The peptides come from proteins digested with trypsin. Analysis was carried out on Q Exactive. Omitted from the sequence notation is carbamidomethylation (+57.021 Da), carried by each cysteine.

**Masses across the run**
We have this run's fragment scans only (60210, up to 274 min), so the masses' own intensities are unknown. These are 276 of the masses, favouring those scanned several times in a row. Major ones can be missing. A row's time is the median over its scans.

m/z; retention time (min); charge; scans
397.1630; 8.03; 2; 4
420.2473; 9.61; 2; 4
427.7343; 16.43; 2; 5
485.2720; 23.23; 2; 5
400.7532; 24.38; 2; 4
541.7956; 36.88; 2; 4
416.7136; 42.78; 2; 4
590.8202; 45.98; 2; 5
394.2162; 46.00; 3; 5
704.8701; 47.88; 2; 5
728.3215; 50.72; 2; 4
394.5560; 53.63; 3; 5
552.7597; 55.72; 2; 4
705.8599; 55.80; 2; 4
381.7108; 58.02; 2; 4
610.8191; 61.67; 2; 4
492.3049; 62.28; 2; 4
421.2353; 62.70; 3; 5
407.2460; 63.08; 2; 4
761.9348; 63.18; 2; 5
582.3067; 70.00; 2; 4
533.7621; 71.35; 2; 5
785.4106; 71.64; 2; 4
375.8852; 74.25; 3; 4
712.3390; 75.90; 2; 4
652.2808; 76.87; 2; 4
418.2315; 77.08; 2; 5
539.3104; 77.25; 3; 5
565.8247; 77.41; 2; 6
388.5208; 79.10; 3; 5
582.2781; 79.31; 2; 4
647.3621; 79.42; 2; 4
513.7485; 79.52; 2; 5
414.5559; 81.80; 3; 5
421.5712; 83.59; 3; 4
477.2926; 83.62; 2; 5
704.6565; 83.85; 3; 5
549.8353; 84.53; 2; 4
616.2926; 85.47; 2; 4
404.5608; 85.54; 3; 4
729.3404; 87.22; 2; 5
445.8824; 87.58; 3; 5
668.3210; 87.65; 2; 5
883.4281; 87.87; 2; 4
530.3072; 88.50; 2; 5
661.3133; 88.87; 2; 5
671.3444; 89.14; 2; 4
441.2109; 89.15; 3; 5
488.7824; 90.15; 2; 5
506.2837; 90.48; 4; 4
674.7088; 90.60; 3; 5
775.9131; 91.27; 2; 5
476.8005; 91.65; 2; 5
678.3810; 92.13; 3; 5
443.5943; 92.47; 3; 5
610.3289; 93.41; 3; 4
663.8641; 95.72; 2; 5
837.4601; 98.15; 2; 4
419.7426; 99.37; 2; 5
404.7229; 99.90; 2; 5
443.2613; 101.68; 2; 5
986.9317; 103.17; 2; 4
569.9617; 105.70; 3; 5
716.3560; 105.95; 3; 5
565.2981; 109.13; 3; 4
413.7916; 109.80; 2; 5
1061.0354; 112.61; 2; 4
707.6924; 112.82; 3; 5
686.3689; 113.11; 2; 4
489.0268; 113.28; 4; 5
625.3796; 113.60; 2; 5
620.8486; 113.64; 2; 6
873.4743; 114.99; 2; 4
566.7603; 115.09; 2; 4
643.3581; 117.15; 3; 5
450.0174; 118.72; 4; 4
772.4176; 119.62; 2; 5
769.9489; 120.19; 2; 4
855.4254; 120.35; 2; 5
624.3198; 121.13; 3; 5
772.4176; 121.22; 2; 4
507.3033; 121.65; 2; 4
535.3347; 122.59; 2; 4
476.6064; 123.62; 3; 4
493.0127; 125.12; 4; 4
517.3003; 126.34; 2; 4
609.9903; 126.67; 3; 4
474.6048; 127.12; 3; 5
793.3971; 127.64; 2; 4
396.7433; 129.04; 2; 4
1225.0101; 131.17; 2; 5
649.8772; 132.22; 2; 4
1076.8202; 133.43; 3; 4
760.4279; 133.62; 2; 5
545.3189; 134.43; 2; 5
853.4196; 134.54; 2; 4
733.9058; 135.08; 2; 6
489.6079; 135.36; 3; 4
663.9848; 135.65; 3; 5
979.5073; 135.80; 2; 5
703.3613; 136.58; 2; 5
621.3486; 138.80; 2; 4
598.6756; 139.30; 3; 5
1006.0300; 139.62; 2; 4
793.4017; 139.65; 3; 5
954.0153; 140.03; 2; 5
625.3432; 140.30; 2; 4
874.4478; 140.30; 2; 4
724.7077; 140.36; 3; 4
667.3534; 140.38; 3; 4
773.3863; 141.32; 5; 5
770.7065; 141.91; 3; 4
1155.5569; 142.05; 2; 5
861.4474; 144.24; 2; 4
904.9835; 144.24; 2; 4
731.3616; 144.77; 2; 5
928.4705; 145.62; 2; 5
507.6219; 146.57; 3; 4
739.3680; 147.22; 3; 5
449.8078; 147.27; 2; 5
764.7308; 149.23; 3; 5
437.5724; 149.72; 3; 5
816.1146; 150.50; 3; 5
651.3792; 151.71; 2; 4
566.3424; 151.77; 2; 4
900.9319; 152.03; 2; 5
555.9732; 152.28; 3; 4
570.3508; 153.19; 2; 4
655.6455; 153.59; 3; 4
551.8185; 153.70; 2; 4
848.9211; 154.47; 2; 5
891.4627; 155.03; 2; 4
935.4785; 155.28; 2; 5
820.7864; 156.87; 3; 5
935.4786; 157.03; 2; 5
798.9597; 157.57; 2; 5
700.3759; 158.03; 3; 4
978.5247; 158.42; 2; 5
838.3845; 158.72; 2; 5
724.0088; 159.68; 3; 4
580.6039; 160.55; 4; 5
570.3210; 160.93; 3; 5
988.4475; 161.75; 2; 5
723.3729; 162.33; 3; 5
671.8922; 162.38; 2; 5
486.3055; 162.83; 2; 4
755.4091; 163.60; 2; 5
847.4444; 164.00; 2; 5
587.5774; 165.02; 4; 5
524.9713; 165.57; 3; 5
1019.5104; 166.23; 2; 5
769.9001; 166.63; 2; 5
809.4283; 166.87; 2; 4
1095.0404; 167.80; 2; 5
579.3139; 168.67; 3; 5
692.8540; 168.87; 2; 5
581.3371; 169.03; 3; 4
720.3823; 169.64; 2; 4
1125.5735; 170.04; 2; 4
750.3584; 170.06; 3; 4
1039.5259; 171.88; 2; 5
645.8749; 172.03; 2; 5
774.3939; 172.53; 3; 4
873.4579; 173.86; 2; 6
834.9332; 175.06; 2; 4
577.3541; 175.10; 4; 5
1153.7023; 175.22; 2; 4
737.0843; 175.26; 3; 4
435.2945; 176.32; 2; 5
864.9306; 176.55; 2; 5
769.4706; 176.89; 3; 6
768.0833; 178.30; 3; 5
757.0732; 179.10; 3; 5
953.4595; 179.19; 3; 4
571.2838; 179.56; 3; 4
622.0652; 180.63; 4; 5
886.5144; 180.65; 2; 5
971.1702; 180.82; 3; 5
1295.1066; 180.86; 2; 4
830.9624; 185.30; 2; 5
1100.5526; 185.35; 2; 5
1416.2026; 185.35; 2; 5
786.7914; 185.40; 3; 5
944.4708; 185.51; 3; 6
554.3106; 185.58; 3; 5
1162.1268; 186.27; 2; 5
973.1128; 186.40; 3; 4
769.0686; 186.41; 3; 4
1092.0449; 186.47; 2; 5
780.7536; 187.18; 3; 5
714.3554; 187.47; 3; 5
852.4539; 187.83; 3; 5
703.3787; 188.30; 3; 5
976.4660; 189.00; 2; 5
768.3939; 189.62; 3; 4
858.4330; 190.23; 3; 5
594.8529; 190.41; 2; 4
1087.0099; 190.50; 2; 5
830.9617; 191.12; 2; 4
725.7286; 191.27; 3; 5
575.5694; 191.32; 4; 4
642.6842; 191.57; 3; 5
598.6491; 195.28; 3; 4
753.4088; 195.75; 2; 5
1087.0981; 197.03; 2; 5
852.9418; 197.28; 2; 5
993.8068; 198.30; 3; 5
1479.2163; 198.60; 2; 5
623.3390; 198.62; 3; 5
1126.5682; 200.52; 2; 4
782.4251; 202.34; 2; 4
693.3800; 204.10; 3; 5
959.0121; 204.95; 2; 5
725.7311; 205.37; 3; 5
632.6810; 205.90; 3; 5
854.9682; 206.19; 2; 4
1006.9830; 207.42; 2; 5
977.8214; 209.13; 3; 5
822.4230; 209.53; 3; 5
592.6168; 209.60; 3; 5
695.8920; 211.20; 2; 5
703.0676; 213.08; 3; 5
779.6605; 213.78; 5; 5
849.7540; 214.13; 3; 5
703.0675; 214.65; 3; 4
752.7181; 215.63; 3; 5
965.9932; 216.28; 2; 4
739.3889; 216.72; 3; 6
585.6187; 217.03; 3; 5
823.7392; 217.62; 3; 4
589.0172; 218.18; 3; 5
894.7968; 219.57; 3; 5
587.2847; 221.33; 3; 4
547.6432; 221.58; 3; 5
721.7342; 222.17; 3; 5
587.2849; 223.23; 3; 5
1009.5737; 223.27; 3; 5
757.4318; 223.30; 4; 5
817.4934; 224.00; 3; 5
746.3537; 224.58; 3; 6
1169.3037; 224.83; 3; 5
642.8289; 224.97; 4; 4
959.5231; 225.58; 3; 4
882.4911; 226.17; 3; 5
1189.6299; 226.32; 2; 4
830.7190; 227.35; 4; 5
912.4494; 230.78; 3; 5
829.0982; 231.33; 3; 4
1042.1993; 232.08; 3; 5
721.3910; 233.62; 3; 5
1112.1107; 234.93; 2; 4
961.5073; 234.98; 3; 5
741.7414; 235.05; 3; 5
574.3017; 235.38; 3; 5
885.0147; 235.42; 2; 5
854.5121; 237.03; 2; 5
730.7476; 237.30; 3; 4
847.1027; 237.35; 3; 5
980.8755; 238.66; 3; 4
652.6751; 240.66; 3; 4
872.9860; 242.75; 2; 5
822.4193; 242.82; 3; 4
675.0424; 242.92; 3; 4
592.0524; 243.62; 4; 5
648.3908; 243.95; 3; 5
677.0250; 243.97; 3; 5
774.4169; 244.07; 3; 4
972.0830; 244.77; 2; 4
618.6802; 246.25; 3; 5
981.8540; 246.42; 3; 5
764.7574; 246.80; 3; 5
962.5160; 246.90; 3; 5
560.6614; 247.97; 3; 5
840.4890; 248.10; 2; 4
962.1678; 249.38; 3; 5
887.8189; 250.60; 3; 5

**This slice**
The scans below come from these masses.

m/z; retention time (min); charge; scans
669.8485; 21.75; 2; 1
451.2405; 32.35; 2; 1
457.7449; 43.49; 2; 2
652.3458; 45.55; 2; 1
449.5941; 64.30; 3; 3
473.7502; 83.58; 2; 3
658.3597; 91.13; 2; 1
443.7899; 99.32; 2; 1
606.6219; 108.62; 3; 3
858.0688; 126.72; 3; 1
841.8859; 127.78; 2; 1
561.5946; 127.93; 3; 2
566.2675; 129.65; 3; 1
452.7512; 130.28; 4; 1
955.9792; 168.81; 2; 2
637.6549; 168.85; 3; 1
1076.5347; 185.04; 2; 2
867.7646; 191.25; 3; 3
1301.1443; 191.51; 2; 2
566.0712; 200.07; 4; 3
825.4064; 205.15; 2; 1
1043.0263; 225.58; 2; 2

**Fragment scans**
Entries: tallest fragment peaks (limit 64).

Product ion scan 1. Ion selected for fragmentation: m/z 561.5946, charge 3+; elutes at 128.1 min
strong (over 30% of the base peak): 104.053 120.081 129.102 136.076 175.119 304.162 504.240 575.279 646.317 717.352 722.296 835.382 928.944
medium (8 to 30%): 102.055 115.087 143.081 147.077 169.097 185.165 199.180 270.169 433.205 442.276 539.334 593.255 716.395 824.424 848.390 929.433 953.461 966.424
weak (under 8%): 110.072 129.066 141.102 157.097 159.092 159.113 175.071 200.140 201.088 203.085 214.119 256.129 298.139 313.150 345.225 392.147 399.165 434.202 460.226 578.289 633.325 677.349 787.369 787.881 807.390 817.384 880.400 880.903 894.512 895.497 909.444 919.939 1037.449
Best candidate: SDKFDELMAAAAEER
Probability: 0.99
Also possible: nothing close
Peak labels:
- immonium E, 102.055
- immonium M, 104.053
- int. AA-CO, 115.087
- immonium F, 120.081
- int. AA, 143.081
- a2, 175.071
- y1, 175.119
- int. AE, 201.088
- int. MA, 203.085
- int. AAA, 214.119
- y2, 304.162
- b3-H2O, 313.150
- int. FDE, 392.147
- y3, 433.205
- y4, 504.240
- y5, 575.279
- b5, 593.255
- y6, 646.317
- y7, 717.352
- b6, 722.296
- a7, 807.390
- b7, 835.382
- y8, 848.390
- b8, 966.424
- b9, 1037.449

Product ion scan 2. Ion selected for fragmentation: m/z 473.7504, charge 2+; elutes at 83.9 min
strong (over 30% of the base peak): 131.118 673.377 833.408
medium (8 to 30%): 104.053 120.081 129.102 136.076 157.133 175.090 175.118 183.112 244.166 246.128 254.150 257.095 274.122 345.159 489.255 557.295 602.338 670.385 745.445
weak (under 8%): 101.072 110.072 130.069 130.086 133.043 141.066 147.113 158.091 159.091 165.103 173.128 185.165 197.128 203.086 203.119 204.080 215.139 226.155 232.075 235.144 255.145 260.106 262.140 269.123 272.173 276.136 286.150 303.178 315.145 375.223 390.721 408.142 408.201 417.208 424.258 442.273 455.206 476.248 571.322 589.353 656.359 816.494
Best candidate: LCALWQR
Probability: 0.99
Also possible: nothing close
Peak labels:
- immonium Q, 101.072
- immonium C(cam), 133.043
- y1-NH3, 158.091
- immonium W, 159.091
- y1, 175.118
- int. CA-CO, 204.080
- int. CA, 232.075
- a2, 246.128
- b2, 274.122
- y2-NH3, 286.150
- y2, 303.178
- int. WQ, 315.145
- b3, 345.159
- y6++, 417.208
- y3, 489.255
- y4, 602.338
- y5, 673.377
- y6, 833.408

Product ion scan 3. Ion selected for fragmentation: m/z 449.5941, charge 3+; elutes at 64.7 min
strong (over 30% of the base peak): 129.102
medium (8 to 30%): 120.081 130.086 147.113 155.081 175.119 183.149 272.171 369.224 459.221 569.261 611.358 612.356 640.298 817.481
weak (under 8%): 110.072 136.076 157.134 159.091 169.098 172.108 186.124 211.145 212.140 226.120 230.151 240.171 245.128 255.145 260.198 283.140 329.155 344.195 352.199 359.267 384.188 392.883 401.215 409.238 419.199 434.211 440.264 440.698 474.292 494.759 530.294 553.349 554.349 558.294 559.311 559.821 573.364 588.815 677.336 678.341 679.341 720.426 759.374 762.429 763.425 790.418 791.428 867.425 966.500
Best candidate: TKDGKPFVDVLK
Probability: 0.99
Also possible: nothing close
Peak labels:
- immonium F, 120.081
- y1-H2O, 129.102
- y1-NH3, 130.086
- y1, 147.113
- b2-H2O, 212.140
- b2, 230.151
- y2, 260.198
- int. PFV, 344.195
- y6-NH3++, 352.199
- y3, 359.267
- b4-H2O, 384.188
- y7++, 409.238
- int. PFVD, 459.221
- y4, 474.292
- b9++, 494.759
- b5, 530.294
- int. PFVDV, 558.294
- y10++, 559.311
- y5, 573.364
- y6, 720.426
- y7, 817.481

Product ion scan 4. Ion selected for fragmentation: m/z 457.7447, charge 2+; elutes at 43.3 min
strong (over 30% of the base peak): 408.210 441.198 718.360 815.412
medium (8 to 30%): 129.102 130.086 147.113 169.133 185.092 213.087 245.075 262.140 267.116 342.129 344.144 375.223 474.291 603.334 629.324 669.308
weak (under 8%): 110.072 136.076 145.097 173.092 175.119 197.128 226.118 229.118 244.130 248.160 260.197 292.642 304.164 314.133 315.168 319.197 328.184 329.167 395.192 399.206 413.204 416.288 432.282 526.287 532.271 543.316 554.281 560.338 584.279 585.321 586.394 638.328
Best candidate: VPDEVIDK
Probability: 0.99
Also possible: nothing close
Peak labels:
- y1-H2O, 129.102
- y1-NH3, 130.086
- y1, 147.113
- a2, 169.133
- int. PD-CO, 185.092
- b2, 197.128
- int. PD, 213.087
- int. EV, 229.118
- y2-H2O, 244.130
- int. DE, 245.075
- y2, 262.140
- int. VID, 328.184
- int. PDE, 342.129
- int. DEV, 344.144
- y3, 375.223
- y7-H2O++, 399.206
- y7++, 408.210
- a4, 413.204
- b4, 441.198
- y4, 474.291
- int. PDEVI, 554.281
- y5-H2O, 585.321
- y5, 603.334
- int. PDEVID, 669.308
- y6, 718.360
- y7, 815.412

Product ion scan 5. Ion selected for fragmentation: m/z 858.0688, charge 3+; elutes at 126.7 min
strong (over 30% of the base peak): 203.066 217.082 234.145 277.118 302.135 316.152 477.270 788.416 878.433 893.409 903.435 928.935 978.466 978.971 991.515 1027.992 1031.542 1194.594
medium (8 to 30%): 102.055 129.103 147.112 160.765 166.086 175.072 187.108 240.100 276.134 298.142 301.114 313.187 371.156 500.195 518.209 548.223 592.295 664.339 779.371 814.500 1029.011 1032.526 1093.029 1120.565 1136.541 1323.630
Best candidate: SDVSEVVAADEFEYKDPVDGSVSK
Probability: 0.99
Also possible: nothing close
Peak labels:
- immonium E, 102.055
- y1-H2O, 129.103
- y1, 147.112
- a2, 175.072
- int. VS, 187.108
- b2, 203.066
- int. SE, 217.082
- y2, 234.145
- int. EF, 277.118
- int. VSE-H2O, 298.142
- b3, 302.135
- int. VSE, 316.152
- b4-H2O, 371.156
- y5, 477.270
- b5-H2O, 500.195
- b5, 518.209
- y6, 592.295
- y8, 788.416
- y16++, 893.409
- y9, 903.435
- y17++, 928.935
- y18++, 978.466
- y18++ iso1, 978.971
- y19++, 1027.992
- y10, 1031.542
- y11, 1194.594
- y12, 1323.630

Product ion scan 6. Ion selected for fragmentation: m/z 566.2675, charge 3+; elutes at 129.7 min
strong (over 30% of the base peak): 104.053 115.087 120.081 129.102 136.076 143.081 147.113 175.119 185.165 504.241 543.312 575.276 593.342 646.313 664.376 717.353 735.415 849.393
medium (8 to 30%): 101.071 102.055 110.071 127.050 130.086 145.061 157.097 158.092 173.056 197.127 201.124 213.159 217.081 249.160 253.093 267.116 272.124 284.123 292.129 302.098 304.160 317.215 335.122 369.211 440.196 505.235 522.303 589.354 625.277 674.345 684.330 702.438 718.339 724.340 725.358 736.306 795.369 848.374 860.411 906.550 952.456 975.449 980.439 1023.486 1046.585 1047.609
Best candidate: unidentified

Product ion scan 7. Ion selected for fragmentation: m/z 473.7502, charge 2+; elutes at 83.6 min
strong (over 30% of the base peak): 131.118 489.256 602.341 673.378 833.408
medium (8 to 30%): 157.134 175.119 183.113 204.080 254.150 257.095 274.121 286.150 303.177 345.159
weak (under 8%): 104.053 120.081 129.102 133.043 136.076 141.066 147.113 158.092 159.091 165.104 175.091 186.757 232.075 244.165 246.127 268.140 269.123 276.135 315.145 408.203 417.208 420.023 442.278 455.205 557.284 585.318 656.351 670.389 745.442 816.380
The same precursor as scan 2 and at about the same time. Recurring here: that scan's b3, y1, y2, y3, y4, y5, y6 and y6++.
Best candidate: LCALWQR
Probability: 0.99
Also possible: nothing close
Peak labels:
- immonium C(cam), 133.043
- y1-NH3, 158.092
- immonium W, 159.091
- y1, 175.119
- int. CA-CO, 204.080
- int. CA, 232.075
- a2, 246.127
- b2, 274.121
- y2-NH3, 286.150
- y2, 303.177
- int. WQ, 315.145
- b3, 345.159
- y6++, 417.208
- y3, 489.256
- y4-NH3, 585.318
- y4, 602.341
- y5-NH3, 656.351
- y5, 673.378
- y6-NH3, 816.380
- y6, 833.408

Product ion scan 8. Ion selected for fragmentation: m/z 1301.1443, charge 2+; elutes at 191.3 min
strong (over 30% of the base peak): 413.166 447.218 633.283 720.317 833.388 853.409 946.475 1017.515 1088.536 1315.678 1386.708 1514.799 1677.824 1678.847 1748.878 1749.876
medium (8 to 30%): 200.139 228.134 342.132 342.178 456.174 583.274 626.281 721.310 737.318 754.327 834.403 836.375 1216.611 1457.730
Best candidate: NINPDEAVAYGAAVQAAILSGEGNEK
Probability: 0.99
Also possible: nothing close
Peak labels:
- a2, 200.139
- b2, 228.134
- b3, 342.178
- int. PDEA, 413.166
- y4, 447.218
- y6, 633.283
- y7, 720.317
- b7-NH3, 737.318
- b7, 754.327
- y8, 833.388
- b8-NH3, 836.375
- b8, 853.409
- y9, 946.475
- y10, 1017.515
- y12, 1216.611
- y13, 1315.678
- y14, 1386.708
- y16, 1514.799
- y17, 1677.824
- y18, 1748.878
- y18 iso1, 1749.876

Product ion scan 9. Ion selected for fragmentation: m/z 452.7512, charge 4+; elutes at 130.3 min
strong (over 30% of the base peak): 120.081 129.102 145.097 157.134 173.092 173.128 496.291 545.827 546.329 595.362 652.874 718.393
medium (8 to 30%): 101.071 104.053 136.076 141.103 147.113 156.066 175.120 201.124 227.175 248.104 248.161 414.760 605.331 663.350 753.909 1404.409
Best candidate: TVTAMDVVYALKRQGR
Probability: 0.99
Also possible: nothing close
Peak labels:
- immonium Q, 101.071
- immonium M, 104.053
- immonium Y, 136.076
- int. TA-CO, 145.097
- int. TA, 173.092
- a2, 173.128
- y1, 175.120
- b2, 201.124
- y7++, 414.760
- y8++, 496.291
- y9++, 545.827
- y9++ iso1, 546.329
- y10++, 595.362
- y11++, 652.874
- y12++, 718.393
- y13++, 753.909

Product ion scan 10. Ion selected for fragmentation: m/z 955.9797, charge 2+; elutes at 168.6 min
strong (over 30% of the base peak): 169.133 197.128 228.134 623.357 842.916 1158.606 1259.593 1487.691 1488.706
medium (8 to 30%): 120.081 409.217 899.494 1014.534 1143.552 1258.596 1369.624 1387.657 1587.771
Best candidate: LNPVTQDEDLYTIFSR
Probability: 0.99
Also possible: nothing close
Peak labels:
- immonium F, 120.081
- int. PV-CO, 169.133
- int. PV, 197.128
- b2, 228.134
- y3, 409.217
- y5, 623.357
- y7, 899.494
- y8, 1014.534
- y9, 1143.552
- y10, 1258.596
- y11-NH3, 1369.624
- y12, 1487.691
- y12 iso1, 1488.706

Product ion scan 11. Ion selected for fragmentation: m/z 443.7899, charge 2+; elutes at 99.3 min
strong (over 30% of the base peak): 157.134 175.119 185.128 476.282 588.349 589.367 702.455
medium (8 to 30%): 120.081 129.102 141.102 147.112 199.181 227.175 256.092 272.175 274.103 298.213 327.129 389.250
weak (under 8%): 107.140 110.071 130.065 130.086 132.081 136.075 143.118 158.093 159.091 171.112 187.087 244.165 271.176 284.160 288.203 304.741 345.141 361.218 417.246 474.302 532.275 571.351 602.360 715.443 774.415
Best candidate: ALILSTLR
Probability: 0.98
Also possible: nothing close
Peak labels:
- a2, 157.134
- y1-NH3, 158.093
- y1, 175.119
- b2, 185.128
- int. LI-CO, 199.181
- int. LI, 227.175
- y2-NH3, 271.176
- y2, 288.203
- b3, 298.213
- y3, 389.250
- y4, 476.282
- y5-H2O, 571.351
- y5, 589.367
- y6, 702.455

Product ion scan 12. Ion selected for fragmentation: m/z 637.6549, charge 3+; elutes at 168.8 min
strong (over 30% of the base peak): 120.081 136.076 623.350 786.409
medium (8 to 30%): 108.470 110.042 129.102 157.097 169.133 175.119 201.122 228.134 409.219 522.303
Same neutral mass as scan 10, in a different charge state and at about the same time. Shared peaks include that scan's b2, y3 and y5.
Best candidate: LNPVTQDEDLYTIFSR
Probability: 0.90
Also possible: nothing close
Peak labels:
- immonium F, 120.081
- immonium Y, 136.076
- y1, 175.119
- int. VT, 201.122
- b2, 228.134
- y3, 409.219
- y4, 522.303
- y5, 623.350
- y6, 786.409

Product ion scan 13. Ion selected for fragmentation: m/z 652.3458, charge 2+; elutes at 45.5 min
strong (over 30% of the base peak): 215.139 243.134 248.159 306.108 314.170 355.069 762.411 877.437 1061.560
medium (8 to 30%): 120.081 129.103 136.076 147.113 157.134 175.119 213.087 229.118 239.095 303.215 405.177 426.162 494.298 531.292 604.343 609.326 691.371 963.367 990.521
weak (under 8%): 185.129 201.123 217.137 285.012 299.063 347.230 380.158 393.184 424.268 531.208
Best candidate: LEALDASTAEKR
Probability: 0.70
Also possible: LEAIDASTAEKR 0.25
The I/L forms fit the peaks equally well.
Peak labels, taking the likeliest candidate:
- int. AL-CO, 157.134
- y1, 175.119
- int. AL, 185.129
- int. LD-CO, 201.123
- a2, 215.139
- int. LD, 229.118
- b2, 243.134
- y2, 303.215
- b3, 314.170
- y5, 604.343
- y6, 691.371
- y7, 762.411
- y8, 877.437
- y9, 990.521
- y10, 1061.560

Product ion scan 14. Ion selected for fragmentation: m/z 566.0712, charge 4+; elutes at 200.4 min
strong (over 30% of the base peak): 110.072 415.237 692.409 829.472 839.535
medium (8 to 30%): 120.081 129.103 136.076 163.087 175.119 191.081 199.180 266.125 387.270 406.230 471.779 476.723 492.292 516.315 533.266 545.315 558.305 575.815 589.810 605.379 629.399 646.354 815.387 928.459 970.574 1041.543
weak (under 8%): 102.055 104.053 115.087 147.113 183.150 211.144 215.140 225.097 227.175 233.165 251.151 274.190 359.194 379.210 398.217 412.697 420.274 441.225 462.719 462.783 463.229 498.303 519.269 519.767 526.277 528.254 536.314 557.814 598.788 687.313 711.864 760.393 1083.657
Best candidate: IIGAHFFSPAHIMPLLEIVR
Probability: 0.99
Also possible: nothing close
Peak labels:
- immonium E, 102.055
- immonium M, 104.053
- immonium H, 110.072
- immonium F, 120.081
- y1, 175.119
- int. PL-CO, 183.150
- a2, 199.180
- int. PL, 211.144
- b2, 227.175
- int. HI, 251.151
- int. GAH, 266.125
- y2, 274.190
- int. IGAH, 379.210
- y3, 387.270
- y7++, 420.274
- b5, 492.292
- y4-H2O, 498.303
- y4, 516.315
- b11++, 589.810
- y5, 629.399
- b12++, 646.354
- b13++, 711.864
- b14++, 760.393
- y7, 839.535
- y8, 970.574
- b10, 1041.543
- y9, 1083.657

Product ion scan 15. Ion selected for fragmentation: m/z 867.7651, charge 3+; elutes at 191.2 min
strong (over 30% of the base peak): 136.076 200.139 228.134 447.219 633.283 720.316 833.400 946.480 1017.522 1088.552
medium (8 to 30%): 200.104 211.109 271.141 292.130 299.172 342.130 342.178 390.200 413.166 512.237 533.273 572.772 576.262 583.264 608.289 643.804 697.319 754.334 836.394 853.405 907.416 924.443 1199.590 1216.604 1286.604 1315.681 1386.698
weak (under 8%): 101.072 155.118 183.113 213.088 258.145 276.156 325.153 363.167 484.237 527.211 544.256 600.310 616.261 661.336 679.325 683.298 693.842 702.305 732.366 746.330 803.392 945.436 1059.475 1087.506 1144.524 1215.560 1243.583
The same neutral mass as scan 8, in a different charge state and at about the same time. The peaks in common include scan 8's y4, y6, y7, y8, y9, y10, y12 and y13.
Best candidate: NINPDEAVAYGAAVQAAILSGEGNEK
Probability: 0.99
Also possible: nothing close
Peak labels:
- immonium Q, 101.072
- immonium Y, 136.076
- int. QA, 200.104
- a2, 200.139
- b2-NH3, 211.109
- int. PD, 213.088
- b2, 228.134
- y2-H2O, 258.145
- int. QAA, 271.141
- y2, 276.156
- int. AYG, 292.130
- int. AVQ, 299.172
- b3-NH3, 325.153
- int. PDE, 342.130
- b3, 342.178
- int. AYGA, 363.167
- y3, 390.200
- int. PDEA, 413.166
- y4, 447.219
- int. PDEAV, 512.237
- y5, 576.262
- y6-NH3, 616.261
- y6, 633.283
- b6, 683.298
- y7-H2O, 702.305
- y7, 720.316
- b7, 754.334
- y8, 833.400
- b8, 853.405
- b9-NH3, 907.416
- b9, 924.443
- y9, 946.480
- y10, 1017.522
- b10, 1087.506
- y11, 1088.552
- b11, 1144.524
- y12-NH3, 1199.590
- b12, 1215.560
- y12, 1216.604
- b13, 1286.604
- y13, 1315.681

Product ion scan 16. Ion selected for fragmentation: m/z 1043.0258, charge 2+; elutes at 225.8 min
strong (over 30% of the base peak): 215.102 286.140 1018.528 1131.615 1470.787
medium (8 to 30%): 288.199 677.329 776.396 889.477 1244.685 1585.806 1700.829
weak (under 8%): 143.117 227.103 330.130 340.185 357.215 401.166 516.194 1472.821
Best candidate: VDAVDDPELLELVEMELR
Probability: 0.99
Also possible: nothing close
Peak labels:
- b2, 215.102
- int. PE, 227.103
- b3, 286.140
- y2, 288.199
- int. VDD, 330.130
- int. PEL, 340.185
- int. DAVD, 401.166
- y5, 677.329
- y6, 776.396
- y7, 889.477
- y8, 1018.528
- y9, 1131.615
- y10, 1244.685
- y12, 1470.787
- y13, 1585.806
- y14, 1700.829

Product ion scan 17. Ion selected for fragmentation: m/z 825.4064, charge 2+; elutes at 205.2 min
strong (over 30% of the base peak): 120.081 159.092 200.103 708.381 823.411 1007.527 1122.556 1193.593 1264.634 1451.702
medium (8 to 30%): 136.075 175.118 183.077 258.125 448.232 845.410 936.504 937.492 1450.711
Best candidate: AQWAADAIN(deam)FIWSR
Probability: 0.99
Also possible: nothing close
Peak labels:
- immonium F, 120.081
- immonium W, 159.092
- y1, 175.118
- b2-NH3, 183.077
- b2, 200.103
- int. WA, 258.125
- y3, 448.232
- y5, 708.381
- y6, 823.411
- y8, 1007.527
- y9, 1122.556
- y10, 1193.593
- y11, 1264.634
- y12, 1450.711

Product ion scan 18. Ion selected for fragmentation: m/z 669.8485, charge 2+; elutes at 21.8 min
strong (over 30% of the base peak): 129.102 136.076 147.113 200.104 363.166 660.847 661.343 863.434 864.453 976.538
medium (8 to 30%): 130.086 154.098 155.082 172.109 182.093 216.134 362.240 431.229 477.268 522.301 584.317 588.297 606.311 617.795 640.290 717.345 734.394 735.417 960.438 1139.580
Best candidate: QAYIEKEDSKK
Probability: 0.99
Also possible: nothing close
Peak labels:
- y1-H2O, 129.102
- y1-NH3, 130.086
- immonium Y, 136.076
- y1, 147.113
- a2, 172.109
- b2-H2O, 182.093
- b2, 200.104
- int. SK, 216.134
- y3, 362.240
- b3, 363.166
- y4, 477.268
- y5-H2O, 588.297
- y5, 606.311
- precursor-H2O++, 660.847
- precursor-NH3++, 661.343
- b8-NH3, 960.438
- y8, 976.538

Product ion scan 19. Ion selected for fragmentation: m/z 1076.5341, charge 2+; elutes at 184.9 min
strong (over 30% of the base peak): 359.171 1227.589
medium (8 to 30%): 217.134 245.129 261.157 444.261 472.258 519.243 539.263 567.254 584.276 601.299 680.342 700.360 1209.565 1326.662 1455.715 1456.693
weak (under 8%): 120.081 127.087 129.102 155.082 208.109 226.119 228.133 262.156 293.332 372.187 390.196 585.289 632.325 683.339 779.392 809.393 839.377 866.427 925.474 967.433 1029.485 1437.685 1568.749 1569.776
Best candidate: GPAPFNLEVPTYSFLEENK
Probability: 0.99
Also possible: nothing close
Peak labels:
- immonium F, 120.081
- a2, 127.087
- y1-H2O, 129.102
- b2, 155.082
- b3-H2O, 208.109
- int. PF-CO, 217.134
- b3, 226.119
- int. NL, 228.133
- int. PF, 245.129
- y2, 261.157
- int. PFN, 359.171
- y3-H2O, 372.187
- y3, 390.196
- int. PFNL, 472.258
- y4, 519.243
- b6-NH3, 567.254
- b6, 584.276
- int. PFNLE, 601.299
- y5, 632.325
- b7-NH3, 680.342
- y6, 779.392
- b8-NH3, 809.393
- y7, 866.427
- b9, 925.474
- y8, 1029.485
- y10-H2O, 1209.565
- y10, 1227.589
- y11, 1326.662
- y12-H2O, 1437.685
- y12, 1455.715

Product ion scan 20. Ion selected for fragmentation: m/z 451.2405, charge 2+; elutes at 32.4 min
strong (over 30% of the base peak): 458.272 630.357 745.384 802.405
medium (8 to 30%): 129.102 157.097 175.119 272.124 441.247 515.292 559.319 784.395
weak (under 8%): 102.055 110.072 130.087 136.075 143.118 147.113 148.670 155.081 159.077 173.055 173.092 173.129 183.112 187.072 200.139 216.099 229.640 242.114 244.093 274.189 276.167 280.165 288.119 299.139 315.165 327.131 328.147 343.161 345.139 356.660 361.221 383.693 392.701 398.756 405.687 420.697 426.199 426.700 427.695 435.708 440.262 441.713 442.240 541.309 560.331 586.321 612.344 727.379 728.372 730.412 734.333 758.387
Best candidate: VGDATPSVR
Probability: 0.99
Also possible: nothing close
Peak labels:
- a2, 129.102
- int. AT-H2O, 155.081
- b2, 157.097
- int. DA-CO, 159.077
- int. GD, 173.055
- int. AT, 173.092
- y1, 175.119
- int. DA, 187.072
- y4++, 229.640
- int. GDA, 244.093
- b3, 272.124
- y2, 274.189
- y5++, 280.165
- int. DAT, 288.119
- a4, 315.165
- b4, 343.161
- int. GDAT, 345.139
- y3, 361.221
- y8-H2O++, 392.701
- b5-H2O, 426.199
- y4-H2O, 440.262
- y4-NH3, 441.247
- precursor-H2O++, 442.240
- y4, 458.272
- y5-H2O, 541.309
- y5, 559.319
- y6-H2O, 612.344
- y6, 630.357
- y7-H2O, 727.379
- y7, 745.384
- y8-H2O, 784.395
- y8, 802.405

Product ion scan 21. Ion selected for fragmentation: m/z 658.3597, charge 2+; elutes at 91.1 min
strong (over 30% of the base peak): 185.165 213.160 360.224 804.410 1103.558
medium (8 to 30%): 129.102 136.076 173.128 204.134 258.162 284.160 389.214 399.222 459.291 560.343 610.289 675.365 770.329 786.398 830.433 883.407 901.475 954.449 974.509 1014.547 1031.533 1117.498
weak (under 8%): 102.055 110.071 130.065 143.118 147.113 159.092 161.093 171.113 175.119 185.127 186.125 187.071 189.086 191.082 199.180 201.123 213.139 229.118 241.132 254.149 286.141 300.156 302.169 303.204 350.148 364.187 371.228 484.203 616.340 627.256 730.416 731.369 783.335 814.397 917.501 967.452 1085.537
Best candidate: LVEGIEDTVGVGK
Probability: 0.99
Also possible: nothing close
Peak labels:
- immonium E, 102.055
- y1-H2O, 129.102
- int. GI-CO, 143.118
- y1, 147.113
- int. GI, 171.113
- a2, 185.165
- y2-H2O, 186.125
- int. EG, 187.071
- y2, 204.134
- b2, 213.160
- int. VE, 229.118
- int. VEG, 286.141
- int. EGI, 300.156
- y3, 303.204
- y4, 360.224
- a4, 371.228
- b4, 399.222
- y5, 459.291
- y6, 560.343
- y7, 675.365
- y8-H2O, 786.398
- y8, 804.410
- y9, 917.501
- y10, 974.509
- y11-H2O, 1085.537
- y11, 1103.558
Probably mixed in: SLYALCSQYGR, 2+, precursor 659.32. Ions: y1 175.119, b2 201.123, b3 364.187, y6 770.329, y7 883.407, y8 954.449

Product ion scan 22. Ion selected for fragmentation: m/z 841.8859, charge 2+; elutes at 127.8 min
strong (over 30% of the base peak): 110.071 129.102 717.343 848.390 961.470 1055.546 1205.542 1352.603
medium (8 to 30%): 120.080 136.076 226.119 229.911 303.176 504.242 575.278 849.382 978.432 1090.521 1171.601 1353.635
Same neutral mass as scan 1, at another charge and at about the same time. Recurring here: scan 1's y4, y5, y7 and y8.
Best candidate: SDKFDELMAAAAEER
Probability: 0.99
Also possible: nothing close
Peak labels:
- immonium F, 120.080
- y4, 504.242
- y5, 575.278
- y7, 717.343
- y8, 848.390
- y9, 961.470
- y10, 1090.521
- y11, 1205.542
- y12, 1352.603

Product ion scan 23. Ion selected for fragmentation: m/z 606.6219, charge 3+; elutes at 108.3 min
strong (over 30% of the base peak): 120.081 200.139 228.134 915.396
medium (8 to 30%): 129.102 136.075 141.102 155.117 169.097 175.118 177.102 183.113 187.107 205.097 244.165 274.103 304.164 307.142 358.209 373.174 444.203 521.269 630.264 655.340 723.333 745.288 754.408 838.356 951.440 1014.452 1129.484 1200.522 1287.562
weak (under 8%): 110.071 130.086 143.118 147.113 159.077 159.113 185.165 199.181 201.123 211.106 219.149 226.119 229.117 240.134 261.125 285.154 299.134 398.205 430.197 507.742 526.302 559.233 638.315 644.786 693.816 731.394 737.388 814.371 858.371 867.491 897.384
Best candidate: NIGFVSADVGLDADHCK
Probability: 0.99
Also possible: nothing close
Peak labels:
- immonium H, 110.071
- immonium F, 120.081
- y1-H2O, 129.102
- y1-NH3, 130.086
- y1, 147.113
- int. SA, 159.077
- int. VS-CO, 159.113
- int. VS-H2O, 169.097
- int. GF-CO, 177.102
- int. VS, 187.107
- a2, 200.139
- int. LD-CO, 201.123
- int. GF, 205.097
- b2-NH3, 211.106
- b2, 228.134
- int. LD, 229.117
- int. SAD, 274.103
- b3, 285.154
- int. GFV, 304.164
- y2, 307.142
- y3, 444.203
- y9++, 507.742
- y4, 559.233
- y5, 630.264
- y13++, 693.816
- y6, 745.288
- y7, 858.371
- y8-H2O, 897.384
- y8, 915.396
- y9, 1014.452
- y10, 1129.484
- y11, 1200.522
- y12, 1287.562

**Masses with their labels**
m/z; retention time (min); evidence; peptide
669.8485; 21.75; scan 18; QAYIEKEDSKK
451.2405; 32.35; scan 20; VGDATPSVR
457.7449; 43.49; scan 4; VPDEVIDK
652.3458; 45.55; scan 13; LEALDASTAEKR (I or L uncertain)
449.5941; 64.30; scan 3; TKDGKPFVDVLK
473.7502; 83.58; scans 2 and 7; LCALWQR
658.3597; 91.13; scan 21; LVEGIEDTVGVGK
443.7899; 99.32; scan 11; ALILSTLR
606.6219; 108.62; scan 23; NIGFVSADVGLDADHCK
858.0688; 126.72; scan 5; SDVSEVVAADEFEYKDPVDGSVSK
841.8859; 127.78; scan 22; SDKFDELMAAAAEER
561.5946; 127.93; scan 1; SDKFDELMAAAAEER
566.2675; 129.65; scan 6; not assigned
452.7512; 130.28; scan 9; TVTAMDVVYALKRQGR
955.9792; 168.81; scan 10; LNPVTQDEDLYTIFSR
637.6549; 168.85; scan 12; LNPVTQDEDLYTIFSR
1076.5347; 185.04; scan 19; GPAPFNLEVPTYSFLEENK
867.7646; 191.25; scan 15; NINPDEAVAYGAAVQAAILSGEGNEK
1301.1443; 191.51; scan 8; NINPDEAVAYGAAVQAAILSGEGNEK
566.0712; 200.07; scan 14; IIGAHFFSPAHIMPLLEIVR
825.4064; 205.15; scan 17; AQWAADAIN(deam)FIWSR
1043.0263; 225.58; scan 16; VDAVDDPELLELVEMELR